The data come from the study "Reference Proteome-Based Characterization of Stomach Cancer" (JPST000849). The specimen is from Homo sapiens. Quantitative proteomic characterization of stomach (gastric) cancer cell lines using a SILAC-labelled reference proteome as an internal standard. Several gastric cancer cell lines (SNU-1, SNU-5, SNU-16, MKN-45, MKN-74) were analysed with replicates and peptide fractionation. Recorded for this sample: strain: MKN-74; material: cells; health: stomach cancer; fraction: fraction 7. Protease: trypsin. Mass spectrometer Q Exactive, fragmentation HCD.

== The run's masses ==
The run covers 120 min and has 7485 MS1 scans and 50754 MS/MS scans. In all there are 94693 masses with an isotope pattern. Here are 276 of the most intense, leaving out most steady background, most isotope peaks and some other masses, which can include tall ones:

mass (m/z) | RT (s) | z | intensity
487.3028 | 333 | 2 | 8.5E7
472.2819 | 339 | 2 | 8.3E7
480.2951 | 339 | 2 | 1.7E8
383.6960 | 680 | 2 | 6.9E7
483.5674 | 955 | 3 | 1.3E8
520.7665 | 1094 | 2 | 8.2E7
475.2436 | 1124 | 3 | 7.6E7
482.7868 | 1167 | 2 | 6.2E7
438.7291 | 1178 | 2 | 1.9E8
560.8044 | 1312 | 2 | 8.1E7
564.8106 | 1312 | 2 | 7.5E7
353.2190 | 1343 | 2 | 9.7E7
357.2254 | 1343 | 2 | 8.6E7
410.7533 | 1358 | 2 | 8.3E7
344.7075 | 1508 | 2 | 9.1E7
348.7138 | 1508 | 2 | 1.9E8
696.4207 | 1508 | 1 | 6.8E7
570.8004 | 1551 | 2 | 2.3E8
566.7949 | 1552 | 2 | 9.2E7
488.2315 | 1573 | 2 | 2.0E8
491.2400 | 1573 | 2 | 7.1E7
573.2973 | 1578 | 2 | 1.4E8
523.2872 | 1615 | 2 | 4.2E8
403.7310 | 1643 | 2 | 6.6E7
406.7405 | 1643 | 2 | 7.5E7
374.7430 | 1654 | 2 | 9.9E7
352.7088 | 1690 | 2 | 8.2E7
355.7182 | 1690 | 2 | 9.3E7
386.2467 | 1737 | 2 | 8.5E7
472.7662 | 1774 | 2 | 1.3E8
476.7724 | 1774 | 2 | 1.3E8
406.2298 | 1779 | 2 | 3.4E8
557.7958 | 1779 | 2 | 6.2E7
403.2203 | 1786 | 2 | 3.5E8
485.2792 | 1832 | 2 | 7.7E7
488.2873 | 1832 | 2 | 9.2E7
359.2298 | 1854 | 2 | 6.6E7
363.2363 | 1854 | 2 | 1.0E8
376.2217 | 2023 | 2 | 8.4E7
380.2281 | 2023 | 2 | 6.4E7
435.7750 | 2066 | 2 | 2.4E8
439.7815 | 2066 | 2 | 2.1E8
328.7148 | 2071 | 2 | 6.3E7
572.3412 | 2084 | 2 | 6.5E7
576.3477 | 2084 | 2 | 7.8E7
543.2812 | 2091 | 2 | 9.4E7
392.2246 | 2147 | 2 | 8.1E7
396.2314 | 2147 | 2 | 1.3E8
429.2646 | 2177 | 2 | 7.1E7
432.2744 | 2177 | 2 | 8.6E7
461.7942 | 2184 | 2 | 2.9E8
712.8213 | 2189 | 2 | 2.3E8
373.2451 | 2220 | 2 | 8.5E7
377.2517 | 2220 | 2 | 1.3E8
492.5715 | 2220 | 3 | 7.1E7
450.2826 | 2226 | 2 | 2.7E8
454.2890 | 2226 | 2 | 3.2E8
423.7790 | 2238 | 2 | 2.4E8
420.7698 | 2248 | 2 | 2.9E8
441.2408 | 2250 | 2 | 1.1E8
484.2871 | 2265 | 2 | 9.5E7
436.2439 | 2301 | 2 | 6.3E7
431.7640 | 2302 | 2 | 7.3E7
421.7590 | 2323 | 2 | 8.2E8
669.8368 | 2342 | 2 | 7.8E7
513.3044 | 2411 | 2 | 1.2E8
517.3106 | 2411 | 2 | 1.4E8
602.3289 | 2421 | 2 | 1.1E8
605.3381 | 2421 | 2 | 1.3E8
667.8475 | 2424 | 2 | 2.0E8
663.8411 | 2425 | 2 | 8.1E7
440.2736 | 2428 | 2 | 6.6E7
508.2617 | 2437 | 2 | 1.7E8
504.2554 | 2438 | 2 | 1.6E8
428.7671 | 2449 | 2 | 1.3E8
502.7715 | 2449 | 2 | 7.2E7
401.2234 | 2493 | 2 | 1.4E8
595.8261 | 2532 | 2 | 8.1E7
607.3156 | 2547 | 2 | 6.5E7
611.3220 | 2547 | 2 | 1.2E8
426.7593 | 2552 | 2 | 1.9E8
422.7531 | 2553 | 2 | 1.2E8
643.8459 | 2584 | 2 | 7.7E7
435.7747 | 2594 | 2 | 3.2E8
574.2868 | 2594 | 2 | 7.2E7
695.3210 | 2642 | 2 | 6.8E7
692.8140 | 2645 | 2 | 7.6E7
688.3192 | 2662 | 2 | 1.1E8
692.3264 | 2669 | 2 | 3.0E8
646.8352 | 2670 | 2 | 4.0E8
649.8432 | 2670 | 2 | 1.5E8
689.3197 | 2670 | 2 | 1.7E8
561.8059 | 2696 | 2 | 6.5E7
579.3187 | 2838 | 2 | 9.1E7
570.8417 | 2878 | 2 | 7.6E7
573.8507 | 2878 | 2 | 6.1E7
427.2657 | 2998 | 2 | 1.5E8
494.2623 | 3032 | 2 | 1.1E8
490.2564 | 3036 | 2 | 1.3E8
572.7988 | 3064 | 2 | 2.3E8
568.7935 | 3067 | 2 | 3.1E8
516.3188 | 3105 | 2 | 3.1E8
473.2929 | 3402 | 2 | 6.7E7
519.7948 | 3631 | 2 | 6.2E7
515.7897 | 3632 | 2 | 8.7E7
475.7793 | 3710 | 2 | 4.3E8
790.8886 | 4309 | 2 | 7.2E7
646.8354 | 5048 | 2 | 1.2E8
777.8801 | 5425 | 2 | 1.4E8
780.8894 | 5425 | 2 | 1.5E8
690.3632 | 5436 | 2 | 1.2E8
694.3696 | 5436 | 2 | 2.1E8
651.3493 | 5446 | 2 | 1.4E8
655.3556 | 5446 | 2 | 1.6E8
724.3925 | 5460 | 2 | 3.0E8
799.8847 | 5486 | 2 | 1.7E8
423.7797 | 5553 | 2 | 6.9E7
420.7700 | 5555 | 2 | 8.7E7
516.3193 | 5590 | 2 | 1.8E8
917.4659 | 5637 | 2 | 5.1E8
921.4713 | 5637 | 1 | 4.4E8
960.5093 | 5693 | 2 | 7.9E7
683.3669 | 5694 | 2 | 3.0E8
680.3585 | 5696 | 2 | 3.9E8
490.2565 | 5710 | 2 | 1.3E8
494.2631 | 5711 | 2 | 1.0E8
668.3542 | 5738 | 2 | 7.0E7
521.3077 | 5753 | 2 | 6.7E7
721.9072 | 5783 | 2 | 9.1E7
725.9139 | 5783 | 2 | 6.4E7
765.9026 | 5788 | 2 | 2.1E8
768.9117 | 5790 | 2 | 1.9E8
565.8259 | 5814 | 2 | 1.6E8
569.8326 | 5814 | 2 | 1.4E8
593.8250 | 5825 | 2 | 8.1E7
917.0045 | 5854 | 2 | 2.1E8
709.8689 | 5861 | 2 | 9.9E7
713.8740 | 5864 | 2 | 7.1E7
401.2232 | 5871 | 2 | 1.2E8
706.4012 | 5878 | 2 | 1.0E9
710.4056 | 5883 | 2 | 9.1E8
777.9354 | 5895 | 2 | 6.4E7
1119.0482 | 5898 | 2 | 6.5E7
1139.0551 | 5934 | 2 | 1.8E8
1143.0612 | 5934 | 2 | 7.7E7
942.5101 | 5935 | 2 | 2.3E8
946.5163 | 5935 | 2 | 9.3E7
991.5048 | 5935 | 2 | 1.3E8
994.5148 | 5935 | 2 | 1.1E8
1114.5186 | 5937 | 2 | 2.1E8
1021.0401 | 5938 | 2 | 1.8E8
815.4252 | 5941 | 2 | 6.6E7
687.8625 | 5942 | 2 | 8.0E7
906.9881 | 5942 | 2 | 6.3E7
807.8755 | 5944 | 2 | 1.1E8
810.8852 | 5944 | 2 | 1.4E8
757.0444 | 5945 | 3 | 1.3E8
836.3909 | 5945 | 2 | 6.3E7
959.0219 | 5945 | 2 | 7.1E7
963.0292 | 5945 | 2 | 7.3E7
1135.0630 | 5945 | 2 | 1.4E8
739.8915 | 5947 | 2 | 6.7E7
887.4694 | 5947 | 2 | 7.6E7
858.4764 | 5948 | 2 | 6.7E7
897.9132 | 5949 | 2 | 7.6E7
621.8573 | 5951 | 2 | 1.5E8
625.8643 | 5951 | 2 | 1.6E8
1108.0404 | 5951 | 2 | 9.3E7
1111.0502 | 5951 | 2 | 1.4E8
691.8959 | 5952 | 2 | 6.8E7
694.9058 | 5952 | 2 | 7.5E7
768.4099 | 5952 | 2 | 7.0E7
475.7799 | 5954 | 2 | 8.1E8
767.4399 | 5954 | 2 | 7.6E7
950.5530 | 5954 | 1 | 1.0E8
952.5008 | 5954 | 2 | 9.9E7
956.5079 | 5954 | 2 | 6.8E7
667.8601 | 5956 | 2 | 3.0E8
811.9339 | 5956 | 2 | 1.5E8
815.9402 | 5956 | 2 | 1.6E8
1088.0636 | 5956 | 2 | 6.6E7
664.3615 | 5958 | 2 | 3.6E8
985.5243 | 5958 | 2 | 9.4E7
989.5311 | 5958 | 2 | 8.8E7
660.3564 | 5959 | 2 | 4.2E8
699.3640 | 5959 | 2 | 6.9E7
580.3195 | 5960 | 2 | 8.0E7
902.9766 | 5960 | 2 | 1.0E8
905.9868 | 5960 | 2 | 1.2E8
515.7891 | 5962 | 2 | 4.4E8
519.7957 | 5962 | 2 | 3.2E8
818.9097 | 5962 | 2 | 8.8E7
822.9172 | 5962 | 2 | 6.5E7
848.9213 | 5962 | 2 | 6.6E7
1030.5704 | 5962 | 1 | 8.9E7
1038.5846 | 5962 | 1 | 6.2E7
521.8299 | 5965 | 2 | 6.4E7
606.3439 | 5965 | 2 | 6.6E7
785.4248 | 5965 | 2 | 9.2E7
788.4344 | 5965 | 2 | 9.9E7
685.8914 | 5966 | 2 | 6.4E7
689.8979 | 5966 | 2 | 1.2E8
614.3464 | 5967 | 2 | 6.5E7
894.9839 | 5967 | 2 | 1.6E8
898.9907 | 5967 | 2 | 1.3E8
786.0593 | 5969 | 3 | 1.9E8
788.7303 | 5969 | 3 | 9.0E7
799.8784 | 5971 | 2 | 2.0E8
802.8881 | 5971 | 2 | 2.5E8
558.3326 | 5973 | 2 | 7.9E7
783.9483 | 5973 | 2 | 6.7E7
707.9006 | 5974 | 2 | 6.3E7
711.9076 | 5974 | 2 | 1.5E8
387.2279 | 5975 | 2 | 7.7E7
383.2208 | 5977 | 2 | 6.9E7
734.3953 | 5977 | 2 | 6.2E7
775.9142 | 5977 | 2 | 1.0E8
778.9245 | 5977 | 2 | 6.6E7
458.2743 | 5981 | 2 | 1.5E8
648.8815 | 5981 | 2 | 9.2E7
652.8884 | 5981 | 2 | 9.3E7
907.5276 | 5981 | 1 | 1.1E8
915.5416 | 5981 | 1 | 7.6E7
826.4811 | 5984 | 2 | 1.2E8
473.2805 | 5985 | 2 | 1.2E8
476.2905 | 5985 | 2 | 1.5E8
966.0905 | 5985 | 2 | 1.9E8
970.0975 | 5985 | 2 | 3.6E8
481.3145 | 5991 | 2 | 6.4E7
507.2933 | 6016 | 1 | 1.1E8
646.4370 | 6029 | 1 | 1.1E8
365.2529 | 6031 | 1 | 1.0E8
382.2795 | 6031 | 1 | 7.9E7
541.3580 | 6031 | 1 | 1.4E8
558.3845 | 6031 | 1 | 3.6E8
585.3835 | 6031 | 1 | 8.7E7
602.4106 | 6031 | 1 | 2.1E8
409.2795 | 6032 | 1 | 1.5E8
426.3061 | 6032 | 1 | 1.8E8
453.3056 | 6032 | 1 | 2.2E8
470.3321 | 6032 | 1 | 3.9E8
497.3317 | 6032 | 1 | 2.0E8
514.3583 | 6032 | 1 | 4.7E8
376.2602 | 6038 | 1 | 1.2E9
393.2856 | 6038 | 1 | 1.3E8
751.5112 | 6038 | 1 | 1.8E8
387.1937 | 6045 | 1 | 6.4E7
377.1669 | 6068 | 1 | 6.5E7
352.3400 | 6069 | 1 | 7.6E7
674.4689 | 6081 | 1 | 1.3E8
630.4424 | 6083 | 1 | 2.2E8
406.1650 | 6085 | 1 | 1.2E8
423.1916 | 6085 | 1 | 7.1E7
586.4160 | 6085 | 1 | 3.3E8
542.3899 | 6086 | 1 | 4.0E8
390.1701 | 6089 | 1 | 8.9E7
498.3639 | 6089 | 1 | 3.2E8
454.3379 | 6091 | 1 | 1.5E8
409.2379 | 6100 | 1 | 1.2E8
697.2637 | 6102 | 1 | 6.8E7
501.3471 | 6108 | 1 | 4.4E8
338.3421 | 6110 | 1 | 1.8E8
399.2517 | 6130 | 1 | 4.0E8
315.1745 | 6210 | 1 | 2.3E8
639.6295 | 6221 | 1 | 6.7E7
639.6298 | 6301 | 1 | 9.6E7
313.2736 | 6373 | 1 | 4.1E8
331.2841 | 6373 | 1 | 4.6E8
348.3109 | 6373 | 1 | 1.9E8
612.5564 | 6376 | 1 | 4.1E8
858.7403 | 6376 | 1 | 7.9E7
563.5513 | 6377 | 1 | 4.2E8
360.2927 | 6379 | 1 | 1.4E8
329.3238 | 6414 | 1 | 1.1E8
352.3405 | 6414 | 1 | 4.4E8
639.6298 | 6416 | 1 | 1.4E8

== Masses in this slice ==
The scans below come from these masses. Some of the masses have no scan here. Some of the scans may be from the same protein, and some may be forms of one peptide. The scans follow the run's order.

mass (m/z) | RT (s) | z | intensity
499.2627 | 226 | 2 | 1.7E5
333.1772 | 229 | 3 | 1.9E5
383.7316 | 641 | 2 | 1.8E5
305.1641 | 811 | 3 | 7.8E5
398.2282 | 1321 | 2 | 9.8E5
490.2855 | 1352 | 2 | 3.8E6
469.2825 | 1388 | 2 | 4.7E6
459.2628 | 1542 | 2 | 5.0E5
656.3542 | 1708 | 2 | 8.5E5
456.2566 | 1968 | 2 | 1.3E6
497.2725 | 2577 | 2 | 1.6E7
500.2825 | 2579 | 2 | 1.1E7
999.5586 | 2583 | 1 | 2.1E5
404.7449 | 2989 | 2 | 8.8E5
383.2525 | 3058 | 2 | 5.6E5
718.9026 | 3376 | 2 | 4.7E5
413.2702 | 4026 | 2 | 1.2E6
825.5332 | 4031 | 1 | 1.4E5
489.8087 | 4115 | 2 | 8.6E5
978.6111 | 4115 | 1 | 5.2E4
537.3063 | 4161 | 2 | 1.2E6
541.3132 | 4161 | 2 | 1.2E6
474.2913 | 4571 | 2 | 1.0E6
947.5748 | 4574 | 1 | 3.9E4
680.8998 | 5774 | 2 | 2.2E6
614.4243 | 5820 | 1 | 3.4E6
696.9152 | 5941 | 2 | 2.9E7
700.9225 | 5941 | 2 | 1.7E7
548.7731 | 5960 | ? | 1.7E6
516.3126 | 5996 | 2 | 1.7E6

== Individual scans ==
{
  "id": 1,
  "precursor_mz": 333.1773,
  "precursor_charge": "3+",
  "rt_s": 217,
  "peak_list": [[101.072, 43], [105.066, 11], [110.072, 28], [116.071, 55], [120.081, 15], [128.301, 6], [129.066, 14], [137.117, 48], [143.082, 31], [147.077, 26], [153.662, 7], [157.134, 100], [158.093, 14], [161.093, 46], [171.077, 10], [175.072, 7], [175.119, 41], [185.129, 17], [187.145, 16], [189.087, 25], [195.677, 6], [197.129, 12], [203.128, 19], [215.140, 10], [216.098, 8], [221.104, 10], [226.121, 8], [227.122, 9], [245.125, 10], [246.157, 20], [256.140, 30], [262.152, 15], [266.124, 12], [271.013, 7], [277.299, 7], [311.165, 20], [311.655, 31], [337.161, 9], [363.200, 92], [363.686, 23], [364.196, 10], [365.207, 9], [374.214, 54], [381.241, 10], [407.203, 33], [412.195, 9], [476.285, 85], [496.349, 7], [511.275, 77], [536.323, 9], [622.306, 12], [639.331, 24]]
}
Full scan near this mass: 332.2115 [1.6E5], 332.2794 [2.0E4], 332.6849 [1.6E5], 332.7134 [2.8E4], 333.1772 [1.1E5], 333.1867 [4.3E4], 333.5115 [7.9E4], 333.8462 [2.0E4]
Peptide: ALSSQHQAR
Estimated confidence: secure
Protein: Endoplasmic reticulum chaperone BiP (HSPA5, P11021)
Fragment assignments: 101.07 [imm Q]; 110.07 [imm H]; 147.08 [internal SS-CO]; 157.13 [a2]; 158.09 [y1-NH3]; 175.07 [internal SS]; 175.12 [y1]; 185.13 [b2]; 216.10 [internal SQ]; 246.16 [y2]; 256.14 [y4++]; 266.12 [internal QH]; 311.66 [y5-NH3++]; 337.16 [internal HQA]; 363.69 [y6++]; 374.21 [y3]; 407.20 [y7++]; 511.28 [y4]; 622.31 [y5-NH3]; 639.33 [y5]

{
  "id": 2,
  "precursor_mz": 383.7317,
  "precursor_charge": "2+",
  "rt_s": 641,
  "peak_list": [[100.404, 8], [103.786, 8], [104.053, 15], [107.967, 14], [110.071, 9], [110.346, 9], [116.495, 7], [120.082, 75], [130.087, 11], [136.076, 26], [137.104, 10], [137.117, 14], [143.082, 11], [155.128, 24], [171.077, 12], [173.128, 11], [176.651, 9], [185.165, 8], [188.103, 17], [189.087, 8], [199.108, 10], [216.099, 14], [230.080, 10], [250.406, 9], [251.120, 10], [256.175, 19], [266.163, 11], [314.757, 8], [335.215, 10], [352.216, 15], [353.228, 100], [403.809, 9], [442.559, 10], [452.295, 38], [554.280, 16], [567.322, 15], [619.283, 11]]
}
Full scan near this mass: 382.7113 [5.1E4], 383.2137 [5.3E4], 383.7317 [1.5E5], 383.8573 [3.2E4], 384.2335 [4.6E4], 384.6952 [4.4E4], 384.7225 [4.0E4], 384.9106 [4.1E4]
Peptide: NTVVPTK(+8)
Estimated confidence: secure
Protein: Endoplasmic reticulum chaperone BiP (HSPA5, P11021)
Fragment assignments: 137.12 [y1-H2O]; 155.13 [y1]; 188.10 [a2]; 216.10 [b2]; 256.18 [y2]; 335.22 [y3-H2O]; 353.23 [y3]; 452.30 [y4]

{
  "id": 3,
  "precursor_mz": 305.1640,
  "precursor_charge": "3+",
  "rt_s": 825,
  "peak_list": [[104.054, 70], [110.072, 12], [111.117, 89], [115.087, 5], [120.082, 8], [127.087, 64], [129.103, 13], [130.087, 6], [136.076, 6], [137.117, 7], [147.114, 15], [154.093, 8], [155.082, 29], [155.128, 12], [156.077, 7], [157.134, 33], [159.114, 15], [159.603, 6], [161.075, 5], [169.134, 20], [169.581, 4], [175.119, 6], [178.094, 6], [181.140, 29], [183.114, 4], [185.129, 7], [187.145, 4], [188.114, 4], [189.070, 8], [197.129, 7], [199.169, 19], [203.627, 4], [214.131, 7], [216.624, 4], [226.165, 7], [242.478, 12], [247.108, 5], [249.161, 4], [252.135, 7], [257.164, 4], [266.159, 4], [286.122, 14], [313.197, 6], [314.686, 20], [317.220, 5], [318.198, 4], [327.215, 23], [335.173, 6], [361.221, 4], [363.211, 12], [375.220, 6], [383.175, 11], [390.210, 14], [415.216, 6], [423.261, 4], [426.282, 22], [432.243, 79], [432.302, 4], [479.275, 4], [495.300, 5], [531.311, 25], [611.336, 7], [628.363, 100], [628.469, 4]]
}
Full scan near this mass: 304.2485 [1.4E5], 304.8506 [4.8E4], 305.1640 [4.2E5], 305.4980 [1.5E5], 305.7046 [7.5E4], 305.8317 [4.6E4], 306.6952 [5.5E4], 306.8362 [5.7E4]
Peptide: MGPPVGGHR(+6)
Estimated confidence: secure
Protein: Heterogeneous nuclear ribonucleoprotein L (HNRNPL, P14866)
Fragment assignments: 104.05 [imm M]; 110.07 [imm H]; 127.09 [internal GP-CO]; 155.08 [internal GP]; 159.60 [y2++]; 161.08 [a2]; 169.13 [internal PV-CO]; 181.14 [y1]; 188.11 [y3++]; 189.07 [b2]; 197.13 [internal PV]; 216.62 [y4++]; 242.48 [y7+++]; 252.14 [internal GPP]; 266.16 [y5++]; 286.12 [b3]; 314.69 [y6++]; 318.20 [y2]; 363.21 [y7++]; 375.22 [y3]; 383.18 [b4]; 415.22 [y4-NH3]; 432.24 [y4]; 531.31 [y5]; 611.34 [y6-NH3]; 628.36 [y6]

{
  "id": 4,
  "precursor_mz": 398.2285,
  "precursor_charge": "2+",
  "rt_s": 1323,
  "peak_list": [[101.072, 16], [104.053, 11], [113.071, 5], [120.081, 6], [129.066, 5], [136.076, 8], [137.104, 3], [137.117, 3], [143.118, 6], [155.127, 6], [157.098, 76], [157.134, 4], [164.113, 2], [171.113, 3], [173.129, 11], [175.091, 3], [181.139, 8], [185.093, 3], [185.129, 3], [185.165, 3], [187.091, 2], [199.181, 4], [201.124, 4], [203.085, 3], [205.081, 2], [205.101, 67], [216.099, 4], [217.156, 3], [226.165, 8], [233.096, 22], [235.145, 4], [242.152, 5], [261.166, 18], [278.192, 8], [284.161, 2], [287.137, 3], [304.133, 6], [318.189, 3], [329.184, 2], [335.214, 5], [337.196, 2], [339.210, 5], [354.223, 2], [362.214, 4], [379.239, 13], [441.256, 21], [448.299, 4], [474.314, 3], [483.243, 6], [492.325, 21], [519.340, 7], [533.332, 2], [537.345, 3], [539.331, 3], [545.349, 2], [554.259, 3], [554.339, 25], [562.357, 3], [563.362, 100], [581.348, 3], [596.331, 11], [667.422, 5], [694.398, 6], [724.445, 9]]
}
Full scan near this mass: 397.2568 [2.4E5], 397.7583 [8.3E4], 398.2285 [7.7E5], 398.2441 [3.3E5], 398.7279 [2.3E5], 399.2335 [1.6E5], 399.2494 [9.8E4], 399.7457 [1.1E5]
Peptide: TMAITPR(+6)
Estimated confidence: secure
Protein: Cytoplasmic dynein 1 heavy chain 1 (DYNC1H1, Q14204)
Fragment assignments: 104.05 [imm M]; 157.13 [internal AI-CO]; 164.11 [y1-NH3]; 175.09 [internal MA-CO]; 181.14 [y1]; 185.13 [internal AI]; 203.09 [internal MA]; 205.10 [a2]; 233.10 [b2]; 261.17 [y2-NH3]; 278.19 [y2]; 304.13 [b3]; 362.21 [y3-NH3]; 379.24 [y3]; 474.31 [y4-H2O]; 492.33 [y4]; 545.35 [y5-H2O]; 563.36 [y5]; 694.40 [y6]

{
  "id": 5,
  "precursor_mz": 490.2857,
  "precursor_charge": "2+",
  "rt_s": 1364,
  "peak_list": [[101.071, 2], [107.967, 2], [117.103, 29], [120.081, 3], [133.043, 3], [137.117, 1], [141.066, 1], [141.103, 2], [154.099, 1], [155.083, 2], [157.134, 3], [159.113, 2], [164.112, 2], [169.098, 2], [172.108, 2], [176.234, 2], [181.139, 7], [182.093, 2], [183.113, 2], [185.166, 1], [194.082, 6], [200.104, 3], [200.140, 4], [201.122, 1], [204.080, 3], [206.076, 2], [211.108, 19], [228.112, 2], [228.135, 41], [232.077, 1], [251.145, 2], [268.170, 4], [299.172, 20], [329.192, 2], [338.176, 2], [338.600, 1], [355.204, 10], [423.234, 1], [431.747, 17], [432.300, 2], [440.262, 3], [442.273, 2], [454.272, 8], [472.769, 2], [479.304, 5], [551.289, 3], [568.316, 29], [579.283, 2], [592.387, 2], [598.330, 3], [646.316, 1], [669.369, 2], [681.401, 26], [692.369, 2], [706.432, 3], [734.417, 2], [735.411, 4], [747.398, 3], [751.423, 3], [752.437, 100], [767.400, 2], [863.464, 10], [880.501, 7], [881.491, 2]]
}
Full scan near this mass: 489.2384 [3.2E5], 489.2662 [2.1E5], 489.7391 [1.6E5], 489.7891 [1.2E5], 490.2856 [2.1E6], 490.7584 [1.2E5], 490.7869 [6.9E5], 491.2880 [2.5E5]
Peptide: VQAINVSSR(+6)
Estimated confidence: secure
Protein: EF-hand domain-containing protein D2 (EFHD2, Q96C19)
Fragment assignments: 101.07 [imm Q]; 164.11 [y1-NH3]; 172.11 [internal QA-CO]; 181.14 [y1]; 200.10 [internal QA]; 200.14 [a2]; 211.11 [b2-NH3]; 228.14 [b2]; 251.15 [y2-NH3]; 268.17 [y2]; 299.17 [b3]; 338.18 [y3-NH3]; 355.20 [y3]; 431.75 [y8-H2O++]; 454.27 [y4]; 551.29 [y5-NH3]; 568.32 [y5]; 681.40 [y6]; 735.41 [y7-NH3]; 752.44 [y7]; 863.46 [y8-NH3]; 880.50 [y8]

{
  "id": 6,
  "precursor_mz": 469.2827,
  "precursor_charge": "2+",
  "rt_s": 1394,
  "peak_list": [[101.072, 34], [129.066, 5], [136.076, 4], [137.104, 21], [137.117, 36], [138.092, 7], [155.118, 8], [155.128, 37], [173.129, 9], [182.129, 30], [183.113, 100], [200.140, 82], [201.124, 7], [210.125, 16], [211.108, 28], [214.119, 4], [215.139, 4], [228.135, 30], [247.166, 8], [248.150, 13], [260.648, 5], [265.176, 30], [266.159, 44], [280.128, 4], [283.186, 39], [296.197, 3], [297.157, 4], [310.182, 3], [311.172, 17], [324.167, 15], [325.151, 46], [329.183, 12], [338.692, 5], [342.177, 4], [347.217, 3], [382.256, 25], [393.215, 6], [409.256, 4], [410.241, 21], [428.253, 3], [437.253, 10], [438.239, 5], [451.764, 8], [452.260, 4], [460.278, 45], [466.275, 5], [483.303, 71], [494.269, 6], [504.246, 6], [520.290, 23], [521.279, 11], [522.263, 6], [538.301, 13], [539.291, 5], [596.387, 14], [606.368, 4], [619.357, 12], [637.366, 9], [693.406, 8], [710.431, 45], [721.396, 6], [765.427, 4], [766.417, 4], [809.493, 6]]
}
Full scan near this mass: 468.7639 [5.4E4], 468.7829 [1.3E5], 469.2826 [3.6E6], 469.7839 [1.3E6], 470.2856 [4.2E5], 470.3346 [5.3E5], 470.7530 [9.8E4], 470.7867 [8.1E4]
Peptide: QVNITVQK(+8)
Estimated confidence: secure
Protein: Very-long-chain (3R)-3-hydroxyacyl-CoA dehydratase 3 (HACD3, Q9P035)
Fragment assignments: 101.07 [a1]; 137.12 [y1-H2O]; 155.13 [y1]; 173.13 [internal TV-CO]; 183.11 [internal TV-H2O]; 200.14 [a2]; 201.12 [internal TV]; 210.13 [b2-H2O]; 211.11 [b2-NH3]; 214.12 [internal VN]; 215.14 [internal IT]; 228.14 [b2]; 265.18 [y2-H2O]; 266.16 [y2-NH3]; 283.19 [y2]; 311.17 [internal NIT-H2O]; 324.17 [b3-H2O]; 325.15 [b3-NH3]; 329.18 [internal NIT]; 342.18 [b3]; 382.26 [y3]; 428.25 [internal VNIT]; 437.25 [b4-H2O]; 438.24 [b4-NH3]; 460.28 [precursor-H2O++]; 466.28 [y4-NH3]; 483.30 [y4]; 538.30 [b5-H2O]; 596.39 [y5]; 637.37 [b6-H2O]; 693.41 [y6-NH3]; 710.43 [y6]; 765.43 [b7-H2O]; 766.42 [b7-NH3]; 809.49 [y7]

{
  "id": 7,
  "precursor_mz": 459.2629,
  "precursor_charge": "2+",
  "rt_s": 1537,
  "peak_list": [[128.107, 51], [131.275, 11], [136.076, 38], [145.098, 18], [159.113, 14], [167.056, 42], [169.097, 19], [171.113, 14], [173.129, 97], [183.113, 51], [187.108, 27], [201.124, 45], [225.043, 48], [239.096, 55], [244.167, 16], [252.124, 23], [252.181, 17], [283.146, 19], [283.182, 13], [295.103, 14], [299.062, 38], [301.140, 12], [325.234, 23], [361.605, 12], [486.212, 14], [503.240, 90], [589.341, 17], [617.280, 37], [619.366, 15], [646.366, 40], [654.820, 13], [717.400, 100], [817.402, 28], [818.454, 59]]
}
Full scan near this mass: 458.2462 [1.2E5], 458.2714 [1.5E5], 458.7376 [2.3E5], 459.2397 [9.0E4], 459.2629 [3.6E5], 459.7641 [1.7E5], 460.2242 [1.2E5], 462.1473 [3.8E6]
Peptide: VTAGYTGIK(+8)
Estimated confidence: secure
Protein: Microtubule-actin cross-linking factor 1, isoforms 1/2/3/4/5 (MACF1, Q9UPN3)
Fragment assignments: 136.08 [imm Y]; 171.11 [internal GI]; 173.13 [a2]; 183.11 [b2-H2O]; 201.12 [b2]; 244.17 [a3]; 325.23 [y3]; 589.34 [y5]; 646.37 [y6]; 717.40 [y7]; 818.45 [y8]

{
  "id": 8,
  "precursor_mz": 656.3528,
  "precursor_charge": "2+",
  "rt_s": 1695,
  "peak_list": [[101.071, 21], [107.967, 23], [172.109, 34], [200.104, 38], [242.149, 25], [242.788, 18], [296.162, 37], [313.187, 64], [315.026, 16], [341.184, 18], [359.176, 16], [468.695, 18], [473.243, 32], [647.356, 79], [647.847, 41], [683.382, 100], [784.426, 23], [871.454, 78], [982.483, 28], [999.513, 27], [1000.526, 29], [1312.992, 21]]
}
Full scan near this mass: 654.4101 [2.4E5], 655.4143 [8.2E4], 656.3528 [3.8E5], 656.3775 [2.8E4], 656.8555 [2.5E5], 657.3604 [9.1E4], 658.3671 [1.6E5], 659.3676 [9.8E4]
Peptide: QALQSTPLGSSSK(+8)
Estimated confidence: secure
Protein: Protein transport protein Sec16A (SEC16A, O15027)
Fragment assignments: 101.07 [a1]; 172.11 [a2]; 200.10 [b2]; 242.15 [internal LQ]; 296.16 [b3-NH3]; 313.19 [b3]; 473.24 [y5]; 647.36 [precursor-H2O++]; 647.85 [precursor-NH3++]; 683.38 [y7]; 784.43 [y8]; 871.45 [y9]; 982.48 [y10-NH3]; 999.51 [y10]

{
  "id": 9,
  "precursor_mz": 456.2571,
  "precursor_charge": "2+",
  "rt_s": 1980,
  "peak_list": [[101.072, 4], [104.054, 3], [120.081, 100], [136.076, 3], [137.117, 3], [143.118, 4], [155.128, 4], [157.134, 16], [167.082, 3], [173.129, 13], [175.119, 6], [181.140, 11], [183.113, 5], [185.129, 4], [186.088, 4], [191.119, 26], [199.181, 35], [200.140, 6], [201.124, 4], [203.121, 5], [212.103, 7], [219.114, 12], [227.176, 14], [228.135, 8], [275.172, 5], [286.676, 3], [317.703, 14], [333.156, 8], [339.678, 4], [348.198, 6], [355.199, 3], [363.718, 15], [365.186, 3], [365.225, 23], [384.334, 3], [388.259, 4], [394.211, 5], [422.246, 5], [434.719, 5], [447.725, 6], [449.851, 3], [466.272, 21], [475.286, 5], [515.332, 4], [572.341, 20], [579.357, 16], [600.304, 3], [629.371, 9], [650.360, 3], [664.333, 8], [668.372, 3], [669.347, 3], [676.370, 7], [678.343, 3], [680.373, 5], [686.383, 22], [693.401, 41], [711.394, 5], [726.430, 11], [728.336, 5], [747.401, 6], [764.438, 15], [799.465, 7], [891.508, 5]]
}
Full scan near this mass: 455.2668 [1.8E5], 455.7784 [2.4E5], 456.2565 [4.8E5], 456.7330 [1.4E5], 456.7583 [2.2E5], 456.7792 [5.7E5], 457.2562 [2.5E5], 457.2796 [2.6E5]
Peptide: FANLTPSR(+6)
Estimated confidence: secure
Protein: Protein transport protein Sec16A (SEC16A, O15027)
Fragment assignments: 120.08 [imm F]; 181.14 [y1]; 186.09 [internal AN]; 191.12 [a2]; 200.14 [internal NL-CO]; 219.11 [b2]; 228.14 [internal NL]; 333.16 [b3]; 348.20 [y3-NH3]; 365.23 [y3]; 466.27 [y4]; 579.36 [y5]; 676.37 [y6-NH3]; 693.40 [y6]; 764.44 [y7]

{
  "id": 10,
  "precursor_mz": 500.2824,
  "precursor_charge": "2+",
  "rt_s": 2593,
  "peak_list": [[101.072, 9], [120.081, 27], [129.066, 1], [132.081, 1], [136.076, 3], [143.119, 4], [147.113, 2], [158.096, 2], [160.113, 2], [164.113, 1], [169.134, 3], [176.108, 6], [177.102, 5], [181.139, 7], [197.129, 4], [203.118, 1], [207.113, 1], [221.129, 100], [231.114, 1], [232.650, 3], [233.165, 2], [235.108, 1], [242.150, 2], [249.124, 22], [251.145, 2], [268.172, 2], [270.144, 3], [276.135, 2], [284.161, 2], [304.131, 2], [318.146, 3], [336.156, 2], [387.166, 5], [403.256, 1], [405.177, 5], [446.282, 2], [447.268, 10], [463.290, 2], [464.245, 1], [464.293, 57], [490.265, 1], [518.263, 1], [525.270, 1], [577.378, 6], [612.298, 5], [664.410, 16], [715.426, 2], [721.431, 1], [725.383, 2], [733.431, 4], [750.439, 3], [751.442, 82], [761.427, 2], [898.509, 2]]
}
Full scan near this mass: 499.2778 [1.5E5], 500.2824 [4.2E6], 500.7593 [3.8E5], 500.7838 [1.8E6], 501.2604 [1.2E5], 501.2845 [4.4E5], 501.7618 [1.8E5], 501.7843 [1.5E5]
Peptide: TFSSIPVSR(+6)
Estimated confidence: secure
Protein: Cytoplasmic dynein 1 heavy chain 1 (DYNC1H1, Q14204)
Fragment assignments: 120.08 [imm F]; 164.11 [y1-NH3]; 169.13 [internal PV-CO]; 181.14 [y1]; 197.13 [internal PV]; 207.11 [internal FS-CO]; 221.13 [a2]; 231.11 [b2-H2O]; 232.65 [y4++]; 235.11 [internal FS]; 249.12 [b2]; 251.15 [y2-NH3]; 268.17 [y2]; 284.16 [internal PVS]; 318.15 [b3-H2O]; 336.16 [b3]; 405.18 [b4-H2O]; 446.28 [y4-H2O]; 447.27 [y4-NH3]; 464.29 [y4]; 518.26 [b5-H2O]; 577.38 [y5]; 664.41 [y6]; 733.43 [y7-H2O]; 751.44 [y7]; 898.51 [y8]

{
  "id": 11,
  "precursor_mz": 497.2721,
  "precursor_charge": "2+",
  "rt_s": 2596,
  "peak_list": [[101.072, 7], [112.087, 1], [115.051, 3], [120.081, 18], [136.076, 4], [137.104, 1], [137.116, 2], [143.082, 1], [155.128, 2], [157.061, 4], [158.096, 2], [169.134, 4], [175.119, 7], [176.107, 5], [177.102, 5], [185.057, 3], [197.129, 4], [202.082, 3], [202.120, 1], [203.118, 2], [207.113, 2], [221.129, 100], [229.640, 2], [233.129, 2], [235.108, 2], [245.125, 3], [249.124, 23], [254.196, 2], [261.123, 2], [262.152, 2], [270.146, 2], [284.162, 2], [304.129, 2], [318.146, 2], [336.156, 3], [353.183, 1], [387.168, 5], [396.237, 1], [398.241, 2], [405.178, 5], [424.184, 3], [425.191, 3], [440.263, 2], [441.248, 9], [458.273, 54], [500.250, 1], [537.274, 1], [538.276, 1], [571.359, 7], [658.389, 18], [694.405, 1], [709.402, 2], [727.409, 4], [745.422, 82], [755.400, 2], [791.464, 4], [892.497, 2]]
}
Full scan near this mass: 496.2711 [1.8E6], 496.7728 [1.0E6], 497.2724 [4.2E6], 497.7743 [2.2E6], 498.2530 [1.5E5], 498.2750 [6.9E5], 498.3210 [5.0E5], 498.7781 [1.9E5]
Relative to scan 10, the neutral mass is about 6.02 Da lighter. The peaks in common include that scan's b2 and b3. Moved by the same mass, divided by the ion's charge: that scan's y1 to 175.12, y2 to 262.15, y4 to 458.27, y4++ to 229.64, y5 to 571.36.
Peptide: TFSSIPVSR
Estimated confidence: secure
Protein: Cytoplasmic dynein 1 heavy chain 1 (DYNC1H1, Q14204)
Fragment assignments: 112.09 [imm R-NH3]; 120.08 [imm F]; 169.13 [internal PV-CO]; 175.12 [y1]; 197.13 [internal PV]; 207.11 [internal FS-CO]; 221.13 [a2]; 229.64 [y4++]; 235.11 [internal FS]; 245.13 [y2-NH3]; 249.12 [b2]; 262.15 [y2]; 284.16 [internal PVS]; 318.15 [b3-H2O]; 336.16 [b3]; 405.18 [b4-H2O]; 440.26 [y4-H2O]; 441.25 [y4-NH3]; 458.27 [y4]; 571.36 [y5]; 658.39 [y6]; 727.41 [y7-H2O]; 745.42 [y7]; 892.50 [y8]

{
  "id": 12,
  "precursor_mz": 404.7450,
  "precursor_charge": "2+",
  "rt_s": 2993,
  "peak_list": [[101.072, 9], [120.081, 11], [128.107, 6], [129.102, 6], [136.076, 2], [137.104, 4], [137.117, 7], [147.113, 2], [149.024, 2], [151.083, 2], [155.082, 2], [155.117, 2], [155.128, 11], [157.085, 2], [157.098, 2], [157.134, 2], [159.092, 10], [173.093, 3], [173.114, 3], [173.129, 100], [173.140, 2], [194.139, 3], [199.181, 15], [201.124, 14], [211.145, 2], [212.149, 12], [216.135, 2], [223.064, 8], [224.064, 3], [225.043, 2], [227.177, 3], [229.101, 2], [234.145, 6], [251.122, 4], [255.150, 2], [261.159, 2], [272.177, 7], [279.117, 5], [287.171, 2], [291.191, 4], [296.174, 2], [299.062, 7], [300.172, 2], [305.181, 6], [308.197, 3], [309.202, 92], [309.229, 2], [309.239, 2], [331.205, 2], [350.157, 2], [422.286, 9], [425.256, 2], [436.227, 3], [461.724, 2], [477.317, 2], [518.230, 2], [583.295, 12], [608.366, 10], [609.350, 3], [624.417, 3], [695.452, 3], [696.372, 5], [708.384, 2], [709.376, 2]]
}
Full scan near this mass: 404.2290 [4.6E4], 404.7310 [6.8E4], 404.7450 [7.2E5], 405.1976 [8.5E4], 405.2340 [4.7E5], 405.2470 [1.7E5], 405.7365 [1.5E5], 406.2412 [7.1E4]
Peptide: TVWLPGK(+8)
Estimated confidence: secure
Protein: Protein transport protein Sec16A (SEC16A, O15027)
Fragment assignments: 137.12 [y1-H2O]; 155.08 [internal PG]; 155.13 [y1]; 159.09 [imm W]; 173.13 [a2]; 194.14 [y2-H2O]; 201.12 [b2]; 211.15 [internal LP]; 212.15 [y2]; 272.18 [internal WL-CO]; 291.19 [y3-H2O]; 296.17 [y5-NH3++]; 300.17 [internal WL]; 309.20 [y3]; 422.29 [y4]; 608.37 [y5]

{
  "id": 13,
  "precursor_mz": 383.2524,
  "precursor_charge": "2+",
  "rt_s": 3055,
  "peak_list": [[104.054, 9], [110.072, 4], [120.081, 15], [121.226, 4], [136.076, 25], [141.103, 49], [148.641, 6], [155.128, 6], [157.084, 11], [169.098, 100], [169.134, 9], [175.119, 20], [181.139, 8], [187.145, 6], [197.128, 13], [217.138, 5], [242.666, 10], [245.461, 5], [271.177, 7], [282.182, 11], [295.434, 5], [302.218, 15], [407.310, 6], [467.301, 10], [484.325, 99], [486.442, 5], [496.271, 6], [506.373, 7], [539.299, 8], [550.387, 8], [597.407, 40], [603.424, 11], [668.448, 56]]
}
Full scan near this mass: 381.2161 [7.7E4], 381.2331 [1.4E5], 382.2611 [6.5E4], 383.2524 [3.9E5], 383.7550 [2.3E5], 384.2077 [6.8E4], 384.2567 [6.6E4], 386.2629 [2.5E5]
Peptide: PALPVIR
Estimated confidence: probable
Protein: Synergin gamma (SYNRG, Q9UMZ2)
Fragment assignments: 141.10 [a2]; 169.10 [b2]; 169.13 [internal PV-CO]; 175.12 [y1]; 197.13 [internal PV]; 242.67 [y4++]; 271.18 [y2-NH3]; 282.18 [b3]; 467.30 [y4-NH3]; 484.33 [y4]; 597.41 [y5]; 668.45 [y6]

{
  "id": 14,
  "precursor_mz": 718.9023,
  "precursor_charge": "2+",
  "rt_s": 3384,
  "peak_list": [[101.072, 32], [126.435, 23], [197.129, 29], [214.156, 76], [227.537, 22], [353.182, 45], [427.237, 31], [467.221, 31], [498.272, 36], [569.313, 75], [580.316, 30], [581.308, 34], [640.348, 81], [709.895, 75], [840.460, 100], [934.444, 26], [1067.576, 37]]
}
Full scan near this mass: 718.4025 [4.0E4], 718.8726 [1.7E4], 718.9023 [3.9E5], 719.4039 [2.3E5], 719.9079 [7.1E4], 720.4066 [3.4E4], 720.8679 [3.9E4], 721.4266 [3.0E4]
Peptide: QLQNISLAAASGGAK(+8)
Estimated confidence: probable
Protein: Cytoplasmic dynein 1 heavy chain 1 (DYNC1H1, Q14204)
Fragment assignments: 101.07 [a1]; 214.16 [a2]; 353.18 [b3-NH3]; 427.24 [y5]; 467.22 [b4-NH3]; 498.27 [y6]; 569.31 [y7]; 640.35 [y8]; 709.90 [precursor-H2O++]; 840.46 [y10]; 1067.58 [y12]

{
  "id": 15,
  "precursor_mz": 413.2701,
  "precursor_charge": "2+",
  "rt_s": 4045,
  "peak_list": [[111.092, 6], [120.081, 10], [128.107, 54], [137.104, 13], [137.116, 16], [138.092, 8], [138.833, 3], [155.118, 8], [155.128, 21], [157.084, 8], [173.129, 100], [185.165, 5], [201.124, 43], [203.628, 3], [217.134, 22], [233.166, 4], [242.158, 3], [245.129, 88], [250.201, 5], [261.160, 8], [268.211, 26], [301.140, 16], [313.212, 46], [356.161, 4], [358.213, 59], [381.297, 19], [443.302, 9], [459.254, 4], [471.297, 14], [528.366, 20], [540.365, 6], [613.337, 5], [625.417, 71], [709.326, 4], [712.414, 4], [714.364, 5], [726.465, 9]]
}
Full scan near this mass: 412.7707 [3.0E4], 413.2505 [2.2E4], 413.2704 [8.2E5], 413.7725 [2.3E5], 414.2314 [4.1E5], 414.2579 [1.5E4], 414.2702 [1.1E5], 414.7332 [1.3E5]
Peptide: VTPFILK(+8)
Estimated confidence: secure
Protein: Mitochondrial import receptor subunit TOM5 homolog (TOMM5, Q8N4H5)
Fragment assignments: 120.08 [imm F]; 137.12 [y1-H2O]; 155.13 [y1]; 173.13 [a2]; 201.12 [b2]; 217.13 [internal PF-CO]; 233.17 [internal FI-CO]; 245.13 [internal PF]; 250.20 [y2-H2O]; 261.16 [internal FI]; 268.21 [y2]; 313.21 [y5++]; 358.21 [internal PFI]; 381.30 [y3]; 471.30 [internal PFIL]; 528.37 [y4]; 625.42 [y5]; 726.47 [y6]

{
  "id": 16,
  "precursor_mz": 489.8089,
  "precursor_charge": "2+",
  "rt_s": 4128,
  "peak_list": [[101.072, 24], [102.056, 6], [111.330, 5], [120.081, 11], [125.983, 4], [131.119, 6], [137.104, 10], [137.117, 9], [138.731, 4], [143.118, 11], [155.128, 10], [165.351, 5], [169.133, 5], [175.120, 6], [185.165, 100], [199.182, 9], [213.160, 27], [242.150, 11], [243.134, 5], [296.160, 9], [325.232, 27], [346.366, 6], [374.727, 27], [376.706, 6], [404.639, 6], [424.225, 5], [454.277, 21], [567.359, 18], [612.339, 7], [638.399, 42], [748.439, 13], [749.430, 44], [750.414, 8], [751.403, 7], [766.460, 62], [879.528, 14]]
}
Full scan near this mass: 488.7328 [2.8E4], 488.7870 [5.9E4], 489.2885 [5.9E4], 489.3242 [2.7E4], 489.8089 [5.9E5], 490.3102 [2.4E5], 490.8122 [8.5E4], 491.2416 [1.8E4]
Peptide: VLQALEGLK(+8)
Estimated confidence: secure
Protein: Small ribosomal subunit protein eS19 (RPS19, P39019)
Fragment assignments: 101.07 [imm Q]; 102.06 [imm E]; 137.12 [y1-H2O]; 155.13 [y1]; 185.17 [a2]; 213.16 [b2]; 242.15 [internal LQ]; 243.13 [internal LE]; 325.23 [y3]; 374.73 [y7-H2O++]; 454.28 [y4]; 567.36 [y5]; 638.40 [y6]; 748.44 [y7-H2O]; 749.43 [y7-NH3]; 766.46 [y7]

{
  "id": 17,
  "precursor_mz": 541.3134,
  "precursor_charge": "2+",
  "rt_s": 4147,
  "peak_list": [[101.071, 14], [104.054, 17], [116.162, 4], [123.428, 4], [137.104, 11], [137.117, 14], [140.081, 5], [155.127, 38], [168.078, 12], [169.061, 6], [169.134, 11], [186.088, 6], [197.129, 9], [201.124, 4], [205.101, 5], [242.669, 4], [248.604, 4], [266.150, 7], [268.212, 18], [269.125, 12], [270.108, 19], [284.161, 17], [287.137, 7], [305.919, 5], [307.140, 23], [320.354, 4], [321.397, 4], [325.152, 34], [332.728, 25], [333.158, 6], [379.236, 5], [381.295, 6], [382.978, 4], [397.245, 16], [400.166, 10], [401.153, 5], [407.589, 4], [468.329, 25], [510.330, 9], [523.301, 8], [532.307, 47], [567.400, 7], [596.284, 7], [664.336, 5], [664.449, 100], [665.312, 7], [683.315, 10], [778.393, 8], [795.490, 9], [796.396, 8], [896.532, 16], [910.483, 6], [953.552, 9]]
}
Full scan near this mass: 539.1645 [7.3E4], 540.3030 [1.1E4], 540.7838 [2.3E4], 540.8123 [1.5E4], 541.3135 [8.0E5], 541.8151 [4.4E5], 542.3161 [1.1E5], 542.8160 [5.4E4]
Peptide: QGTMPVSLLK(+8)
Estimated confidence: secure
Protein: Nucleoporin Nup43 (NUP43, Q8NFH3)
Fragment assignments: 101.07 [a1]; 104.05 [imm M]; 137.12 [y1-H2O]; 155.13 [y1]; 168.08 [b2-H2O]; 169.06 [b2-NH3]; 169.13 [internal PV-CO]; 186.09 [b2]; 197.13 [internal PV]; 201.12 [internal SL]; 266.15 [internal PVS-H2O]; 268.21 [y2]; 269.13 [b3-H2O]; 270.11 [b3-NH3]; 284.16 [internal PVS]; 287.14 [b3]; 332.73 [y6++]; 381.30 [y3]; 397.25 [internal PVSL]; 400.17 [b4-H2O]; 401.15 [b4-NH3]; 468.33 [y4]; 510.33 [internal PVSLL]; 532.31 [precursor-H2O++]; 567.40 [y5]; 596.28 [b6-H2O]; 664.45 [y6]; 683.32 [b7-H2O]; 795.49 [y7]; 796.40 [b8-H2O]; 896.53 [y8]; 910.48 [b9-NH3]; 953.55 [y9]

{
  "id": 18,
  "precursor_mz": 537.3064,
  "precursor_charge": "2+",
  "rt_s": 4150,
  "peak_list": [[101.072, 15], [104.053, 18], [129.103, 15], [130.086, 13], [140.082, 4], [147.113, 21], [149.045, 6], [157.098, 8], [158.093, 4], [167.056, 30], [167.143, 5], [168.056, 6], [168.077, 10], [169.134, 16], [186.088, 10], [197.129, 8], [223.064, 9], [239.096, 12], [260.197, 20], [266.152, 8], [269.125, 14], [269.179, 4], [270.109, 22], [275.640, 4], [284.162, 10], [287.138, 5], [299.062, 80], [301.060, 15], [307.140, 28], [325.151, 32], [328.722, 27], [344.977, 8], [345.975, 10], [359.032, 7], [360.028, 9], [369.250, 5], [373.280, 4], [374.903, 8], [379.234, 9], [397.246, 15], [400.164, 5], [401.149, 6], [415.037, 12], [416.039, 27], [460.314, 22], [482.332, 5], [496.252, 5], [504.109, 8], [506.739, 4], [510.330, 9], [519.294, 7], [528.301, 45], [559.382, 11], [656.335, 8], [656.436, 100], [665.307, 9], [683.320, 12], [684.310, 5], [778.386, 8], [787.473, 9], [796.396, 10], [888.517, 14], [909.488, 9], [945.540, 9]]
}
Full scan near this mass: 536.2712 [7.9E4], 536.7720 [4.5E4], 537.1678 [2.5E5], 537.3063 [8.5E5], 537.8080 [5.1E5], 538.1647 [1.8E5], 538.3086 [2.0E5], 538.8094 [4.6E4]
Relative to scan 17, this peptide measures about 8.01 Da lighter. The peaks in common include that scan's b2 and b3. Moved by the same mass: that scan's y1 to 147.11, y2 to 260.20, y3 to 373.28, y4 to 460.31, y5 to 559.38.
Peptide: QGTMPVSLLK
Estimated confidence: secure
Protein: Nucleoporin Nup43 (NUP43, Q8NFH3)
Fragment assignments: 101.07 [a1]; 104.05 [imm M]; 129.10 [y1-H2O]; 130.09 [y1-NH3]; 147.11 [y1]; 158.09 [a2]; 168.08 [b2-H2O]; 169.13 [internal PV-CO]; 186.09 [b2]; 197.13 [internal PV]; 260.20 [y2]; 266.15 [internal PVS-H2O]; 269.13 [b3-H2O]; 270.11 [b3-NH3]; 284.16 [internal PVS]; 287.14 [b3]; 328.72 [y6++]; 373.28 [y3]; 397.25 [internal PVSL]; 400.16 [b4-H2O]; 401.15 [b4-NH3]; 460.31 [y4]; 510.33 [internal PVSLL]; 528.30 [precursor-H2O++]; 559.38 [y5]; 656.44 [y6]; 683.32 [b7-H2O]; 684.31 [b7-NH3]; 787.47 [y7]; 796.40 [b8-H2O]; 888.52 [y8]; 909.49 [b9-H2O]; 945.54 [y9]

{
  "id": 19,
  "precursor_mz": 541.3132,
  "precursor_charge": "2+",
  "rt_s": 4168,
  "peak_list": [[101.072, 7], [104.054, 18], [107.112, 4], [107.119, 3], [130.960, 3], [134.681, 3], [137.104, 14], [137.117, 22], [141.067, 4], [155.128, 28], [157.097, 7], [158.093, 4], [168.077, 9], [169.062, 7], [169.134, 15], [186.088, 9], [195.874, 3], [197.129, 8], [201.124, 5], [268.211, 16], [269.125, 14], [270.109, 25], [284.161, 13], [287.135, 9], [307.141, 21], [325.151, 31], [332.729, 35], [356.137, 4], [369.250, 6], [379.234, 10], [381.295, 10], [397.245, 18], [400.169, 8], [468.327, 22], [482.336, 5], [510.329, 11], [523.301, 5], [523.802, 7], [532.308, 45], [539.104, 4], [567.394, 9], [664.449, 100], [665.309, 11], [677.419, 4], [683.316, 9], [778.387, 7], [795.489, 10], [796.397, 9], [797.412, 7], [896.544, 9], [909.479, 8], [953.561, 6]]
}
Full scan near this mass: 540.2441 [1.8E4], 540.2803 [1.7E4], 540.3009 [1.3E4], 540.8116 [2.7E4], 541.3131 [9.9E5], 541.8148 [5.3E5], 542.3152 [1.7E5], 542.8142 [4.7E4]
Same precursor as scan 17 and at about the same time. The peaks in common include scan 17's y3, y4, y5, y6, y6++, y7, y8 and y9.
Peptide: QGTMPVSLLK(+8)
Estimated confidence: secure
Protein: Nucleoporin Nup43 (NUP43, Q8NFH3)
Fragment assignments: 101.07 [a1]; 104.05 [imm M]; 137.12 [y1-H2O]; 155.13 [y1]; 158.09 [a2]; 168.08 [b2-H2O]; 169.06 [b2-NH3]; 169.13 [internal PV-CO]; 186.09 [b2]; 197.13 [internal PV]; 201.12 [internal SL]; 268.21 [y2]; 269.13 [b3-H2O]; 270.11 [b3-NH3]; 284.16 [internal PVS]; 287.14 [b3]; 332.73 [y6++]; 381.30 [y3]; 397.25 [internal PVSL]; 400.17 [b4-H2O]; 468.33 [y4]; 510.33 [internal PVSLL]; 532.31 [precursor-H2O++]; 567.39 [y5]; 664.45 [y6]; 683.32 [b7-H2O]; 795.49 [y7]; 796.40 [b8-H2O]; 896.54 [y8]; 909.48 [b9-H2O]; 953.56 [y9]

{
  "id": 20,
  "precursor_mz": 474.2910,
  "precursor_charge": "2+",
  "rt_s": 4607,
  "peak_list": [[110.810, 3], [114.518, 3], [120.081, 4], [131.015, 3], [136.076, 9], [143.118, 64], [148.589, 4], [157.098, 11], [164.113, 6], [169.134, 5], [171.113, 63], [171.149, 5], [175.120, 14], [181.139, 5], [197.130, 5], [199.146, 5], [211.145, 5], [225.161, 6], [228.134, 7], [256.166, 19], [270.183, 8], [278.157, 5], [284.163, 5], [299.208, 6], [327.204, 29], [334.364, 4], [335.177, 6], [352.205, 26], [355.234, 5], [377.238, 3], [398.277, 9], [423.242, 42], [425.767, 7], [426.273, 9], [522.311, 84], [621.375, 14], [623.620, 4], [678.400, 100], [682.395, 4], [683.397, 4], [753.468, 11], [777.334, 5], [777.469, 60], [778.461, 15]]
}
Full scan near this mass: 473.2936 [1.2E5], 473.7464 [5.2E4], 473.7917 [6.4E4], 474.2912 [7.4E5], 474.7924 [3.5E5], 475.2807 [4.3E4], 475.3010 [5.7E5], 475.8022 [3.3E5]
Peptide: AVVGVVAGGGR(+6)
Estimated confidence: secure
Protein: Large ribosomal subunit protein uL2 (RPL8, P62917)
Fragment assignments: 143.12 [a2]; 157.10 [internal VG]; 164.11 [y1-NH3]; 171.11 [b2]; 171.15 [internal VV-CO]; 181.14 [y1]; 199.15 [internal VV]; 228.13 [internal VAG]; 256.17 [internal VVG]; 270.18 [b3]; 278.16 [y3-NH3]; 299.21 [a4]; 327.20 [b4]; 335.18 [y4-NH3]; 352.21 [y4]; 355.23 [internal VVGV]; 398.28 [a5]; 423.24 [y5]; 426.27 [b5]; 522.31 [y6]; 621.38 [y7]; 678.40 [y8]; 777.47 [y9]

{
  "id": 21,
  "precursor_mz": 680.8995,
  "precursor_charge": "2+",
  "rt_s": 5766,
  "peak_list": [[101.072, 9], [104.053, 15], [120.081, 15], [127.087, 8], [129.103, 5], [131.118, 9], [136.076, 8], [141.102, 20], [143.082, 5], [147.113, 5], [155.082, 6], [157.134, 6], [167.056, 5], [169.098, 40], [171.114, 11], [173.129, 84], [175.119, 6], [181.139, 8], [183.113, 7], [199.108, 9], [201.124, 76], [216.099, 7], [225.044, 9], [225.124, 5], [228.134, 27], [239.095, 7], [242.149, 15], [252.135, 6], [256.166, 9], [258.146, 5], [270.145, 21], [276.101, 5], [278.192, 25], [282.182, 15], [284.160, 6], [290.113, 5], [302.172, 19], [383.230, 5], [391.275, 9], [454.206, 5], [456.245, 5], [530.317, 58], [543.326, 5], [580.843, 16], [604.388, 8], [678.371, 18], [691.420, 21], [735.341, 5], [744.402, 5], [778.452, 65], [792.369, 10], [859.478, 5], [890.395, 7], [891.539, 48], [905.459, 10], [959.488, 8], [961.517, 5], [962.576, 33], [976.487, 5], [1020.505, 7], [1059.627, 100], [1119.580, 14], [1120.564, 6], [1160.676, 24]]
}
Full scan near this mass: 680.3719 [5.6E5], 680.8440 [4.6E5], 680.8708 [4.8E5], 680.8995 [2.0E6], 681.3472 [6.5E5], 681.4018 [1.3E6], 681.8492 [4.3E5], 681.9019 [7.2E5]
Peptide: TVTPALSSNVLPR(+6)
Estimated confidence: secure
Protein: Endoplasmic reticulum junction formation protein lunapark (LNPK, Q9C0E8)
Fragment assignments: 141.10 [internal PA-CO]; 169.10 [internal PA]; 171.11 [internal TP-CO]; 173.13 [a2]; 181.14 [y1]; 183.11 [b2-H2O]; 199.11 [internal TP]; 201.12 [b2]; 252.14 [internal TPA-H2O]; 270.15 [internal TPA]; 278.19 [y2]; 282.18 [internal PAL]; 284.16 [b3-H2O]; 302.17 [b3]; 383.23 [internal TPAL]; 391.28 [y3]; 456.25 [internal PALSS]; 530.32 [y10++]; 580.84 [y11++]; 604.39 [y5]; 691.42 [y6]; 778.45 [y7]; 891.54 [y8]; 962.58 [y9]; 1059.63 [y10]; 1160.68 [y11]

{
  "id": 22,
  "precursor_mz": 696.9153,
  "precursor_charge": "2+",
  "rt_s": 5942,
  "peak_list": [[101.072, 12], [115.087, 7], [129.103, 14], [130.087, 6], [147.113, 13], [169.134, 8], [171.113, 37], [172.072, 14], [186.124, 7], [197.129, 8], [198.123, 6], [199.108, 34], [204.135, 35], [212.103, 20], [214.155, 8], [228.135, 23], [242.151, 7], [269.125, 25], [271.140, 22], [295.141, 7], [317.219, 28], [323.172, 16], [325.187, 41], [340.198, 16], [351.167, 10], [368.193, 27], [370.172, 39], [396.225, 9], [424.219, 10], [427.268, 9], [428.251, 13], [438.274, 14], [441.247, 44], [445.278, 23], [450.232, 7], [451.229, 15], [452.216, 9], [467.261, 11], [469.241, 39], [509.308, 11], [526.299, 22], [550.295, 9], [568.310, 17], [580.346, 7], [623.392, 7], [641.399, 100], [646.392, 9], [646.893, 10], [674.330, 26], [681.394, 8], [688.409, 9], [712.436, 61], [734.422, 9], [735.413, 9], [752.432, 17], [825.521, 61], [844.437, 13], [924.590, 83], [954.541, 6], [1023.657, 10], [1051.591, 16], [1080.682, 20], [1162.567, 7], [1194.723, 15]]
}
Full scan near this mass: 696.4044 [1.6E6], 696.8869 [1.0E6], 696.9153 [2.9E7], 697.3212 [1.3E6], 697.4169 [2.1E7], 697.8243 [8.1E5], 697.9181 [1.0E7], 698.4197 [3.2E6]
Peptide: TPNGVVLAPVQLGK
Estimated confidence: secure
Protein: Cytoplasmic dynein 1 heavy chain 1 (DYNC1H1, Q14204)
Fragment assignments: 101.07 [imm Q]; 129.10 [y1-H2O]; 130.09 [y1-NH3]; 147.11 [y1]; 169.13 [internal PV-CO]; 171.11 [a2]; 172.07 [internal NG]; 186.12 [y2-H2O]; 197.13 [internal PV]; 199.11 [b2]; 204.14 [y2]; 212.10 [internal PN]; 214.16 [internal QL-CO]; 228.14 [internal VQ]; 242.15 [internal QL]; 269.13 [internal PNG]; 271.14 [internal NGV]; 295.14 [b3-H2O]; 317.22 [y3]; 325.19 [internal PVQ]; 368.19 [internal PNGV]; 370.17 [b4]; 396.23 [internal APVQ]; 427.27 [y4-H2O]; 428.25 [y4-NH3]; 438.27 [internal PVQL]; 441.25 [a5]; 445.28 [y4]; 451.23 [b5-H2O]; 452.22 [b5-NH3]; 467.26 [internal PNGVV]; 469.24 [b5]; 550.30 [b6-H2O]; 568.31 [b6]; 580.35 [internal PNGVVL]; 641.40 [y6]; 646.39 [y13++]; 646.89 [y13++ iso1]; 681.39 [b7]; 688.41 [precursor-NH3++]; 712.44 [y7]; 734.42 [b8-H2O]; 752.43 [b8]; 825.52 [y8]; 924.59 [y9]; 1023.66 [y10]; 1080.68 [y11]; 1194.72 [y12]

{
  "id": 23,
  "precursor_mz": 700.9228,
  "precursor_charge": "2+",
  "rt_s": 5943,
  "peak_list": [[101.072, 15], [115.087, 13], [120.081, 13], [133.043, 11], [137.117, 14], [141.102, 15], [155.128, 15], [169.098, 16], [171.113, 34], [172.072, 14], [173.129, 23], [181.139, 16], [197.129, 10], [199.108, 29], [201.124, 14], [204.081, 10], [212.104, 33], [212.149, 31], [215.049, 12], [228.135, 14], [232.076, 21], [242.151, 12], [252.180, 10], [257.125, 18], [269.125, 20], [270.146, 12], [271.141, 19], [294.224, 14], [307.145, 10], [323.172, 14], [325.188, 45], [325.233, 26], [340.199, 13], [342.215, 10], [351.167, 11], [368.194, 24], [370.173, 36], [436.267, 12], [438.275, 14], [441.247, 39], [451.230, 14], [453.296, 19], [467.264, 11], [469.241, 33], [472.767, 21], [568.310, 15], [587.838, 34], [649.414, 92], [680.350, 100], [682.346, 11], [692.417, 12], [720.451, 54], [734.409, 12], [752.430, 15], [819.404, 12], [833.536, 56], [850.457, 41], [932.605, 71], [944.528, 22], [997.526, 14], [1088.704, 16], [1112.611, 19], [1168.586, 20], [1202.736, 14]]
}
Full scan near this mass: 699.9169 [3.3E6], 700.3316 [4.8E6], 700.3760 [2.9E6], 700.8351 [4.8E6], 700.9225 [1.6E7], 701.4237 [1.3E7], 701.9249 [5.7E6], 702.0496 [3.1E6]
Compared with scan 22, this peptide measures about 8.02 Da heavier. The peaks in common include scan 22's b2, b4, b5, b6 and b8. Shifted by that mass: that scan's y1 to 155.13, y2 to 212.15, y3 to 325.23, y4 to 453.30, y6 to 649.41.
Peptide: TPNGVVLAPVQLGK(+8)
Estimated confidence: secure
Protein: Cytoplasmic dynein 1 heavy chain 1 (DYNC1H1, Q14204)
Fragment assignments: 101.07 [imm Q]; 137.12 [y1-H2O]; 141.10 [internal AP-CO]; 155.13 [y1]; 169.10 [internal AP]; 171.11 [a2]; 172.07 [internal NG]; 197.13 [internal PV]; 199.11 [b2]; 212.10 [internal PN]; 212.15 [y2]; 228.14 [internal VQ]; 242.15 [internal QL]; 269.13 [internal PNG]; 271.14 [internal NGV]; 325.19 [internal PVQ]; 325.23 [y3]; 368.19 [internal PNGV]; 370.17 [b4]; 436.27 [y4-NH3]; 438.28 [internal PVQL]; 441.25 [a5]; 451.23 [b5-H2O]; 453.30 [y4]; 467.26 [internal PNGVV]; 469.24 [b5]; 568.31 [b6]; 649.41 [y6]; 720.45 [y7]; 752.43 [b8]; 833.54 [y8]; 932.61 [y9]; 1088.70 [y11]; 1202.74 [y12]

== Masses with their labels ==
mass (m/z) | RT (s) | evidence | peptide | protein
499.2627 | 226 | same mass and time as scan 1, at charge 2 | ALSSQHQAR | HSPA5
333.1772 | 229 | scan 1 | ALSSQHQAR | HSPA5
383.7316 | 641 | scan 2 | NTVVPTK(+8) | HSPA5
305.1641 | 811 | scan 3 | MGPPVGGHR(+6) | HNRNPL
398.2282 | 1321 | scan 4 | TMAITPR(+6) | DYNC1H1
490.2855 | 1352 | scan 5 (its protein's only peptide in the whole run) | VQAINVSSR(+6) | EFHD2 (rests on one peptide)
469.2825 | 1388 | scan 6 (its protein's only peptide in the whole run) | QVNITVQK(+8) | HACD3 (rests on one peptide)
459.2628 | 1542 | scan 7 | VTAGYTGIK(+8) | MACF1
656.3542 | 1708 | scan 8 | QALQSTPLGSSSK(+8) | SEC16A
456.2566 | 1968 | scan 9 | FANLTPSR(+6) | SEC16A
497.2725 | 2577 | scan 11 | TFSSIPVSR | DYNC1H1
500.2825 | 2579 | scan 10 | TFSSIPVSR(+6) | DYNC1H1
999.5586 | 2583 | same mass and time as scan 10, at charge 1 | TFSSIPVSR(+6) | DYNC1H1
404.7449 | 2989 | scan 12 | TVWLPGK(+8) | SEC16A
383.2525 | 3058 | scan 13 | PALPVIR | SYNRG
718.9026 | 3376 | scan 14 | QLQNISLAAASGGAK(+8) | DYNC1H1
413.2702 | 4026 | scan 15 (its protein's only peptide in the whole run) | VTPFILK(+8) | TOMM5 (rests on one peptide)
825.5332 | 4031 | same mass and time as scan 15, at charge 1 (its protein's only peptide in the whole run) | VTPFILK(+8) | TOMM5 (rests on one peptide)
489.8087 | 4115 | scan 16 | VLQALEGLK(+8) | RPS19
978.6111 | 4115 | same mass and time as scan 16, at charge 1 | VLQALEGLK(+8) | RPS19
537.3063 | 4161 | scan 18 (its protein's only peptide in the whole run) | QGTMPVSLLK | NUP43 (rests on one peptide)
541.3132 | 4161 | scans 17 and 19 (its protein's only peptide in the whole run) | QGTMPVSLLK(+8) | NUP43 (rests on one peptide)
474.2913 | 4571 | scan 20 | AVVGVVAGGGR(+6) | RPL8
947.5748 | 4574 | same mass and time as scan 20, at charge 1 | AVVGVVAGGGR(+6) | RPL8
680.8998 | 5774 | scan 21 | TVTPALSSNVLPR(+6) | LNPK
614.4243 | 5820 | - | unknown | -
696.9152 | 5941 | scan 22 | TPNGVVLAPVQLGK | DYNC1H1
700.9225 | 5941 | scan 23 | TPNGVVLAPVQLGK(+8) | DYNC1H1
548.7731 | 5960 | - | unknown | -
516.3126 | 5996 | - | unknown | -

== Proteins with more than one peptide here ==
- Scans 1 and 2: 2 peptides of Endoplasmic reticulum chaperone BiP (HSPA5, P11021). These scans cover residues 298-306 and 440-446 of its 654 residues.
- Scans 4, 10, 11, 14, 22 and 23: 4 peptides of Cytoplasmic dynein 1 heavy chain 1 (DYNC1H1, Q14204). These scans cover residues 2644-2657, 3168-3174, 4160-4168 and 4488-4502 of its 4646 residues.
- Scans 8, 9 and 12: 3 peptides of Protein transport protein Sec16A (SEC16A, O15027). These scans cover residues 60-72, 1566-1572 and 2050-2057 of its 2357 residues.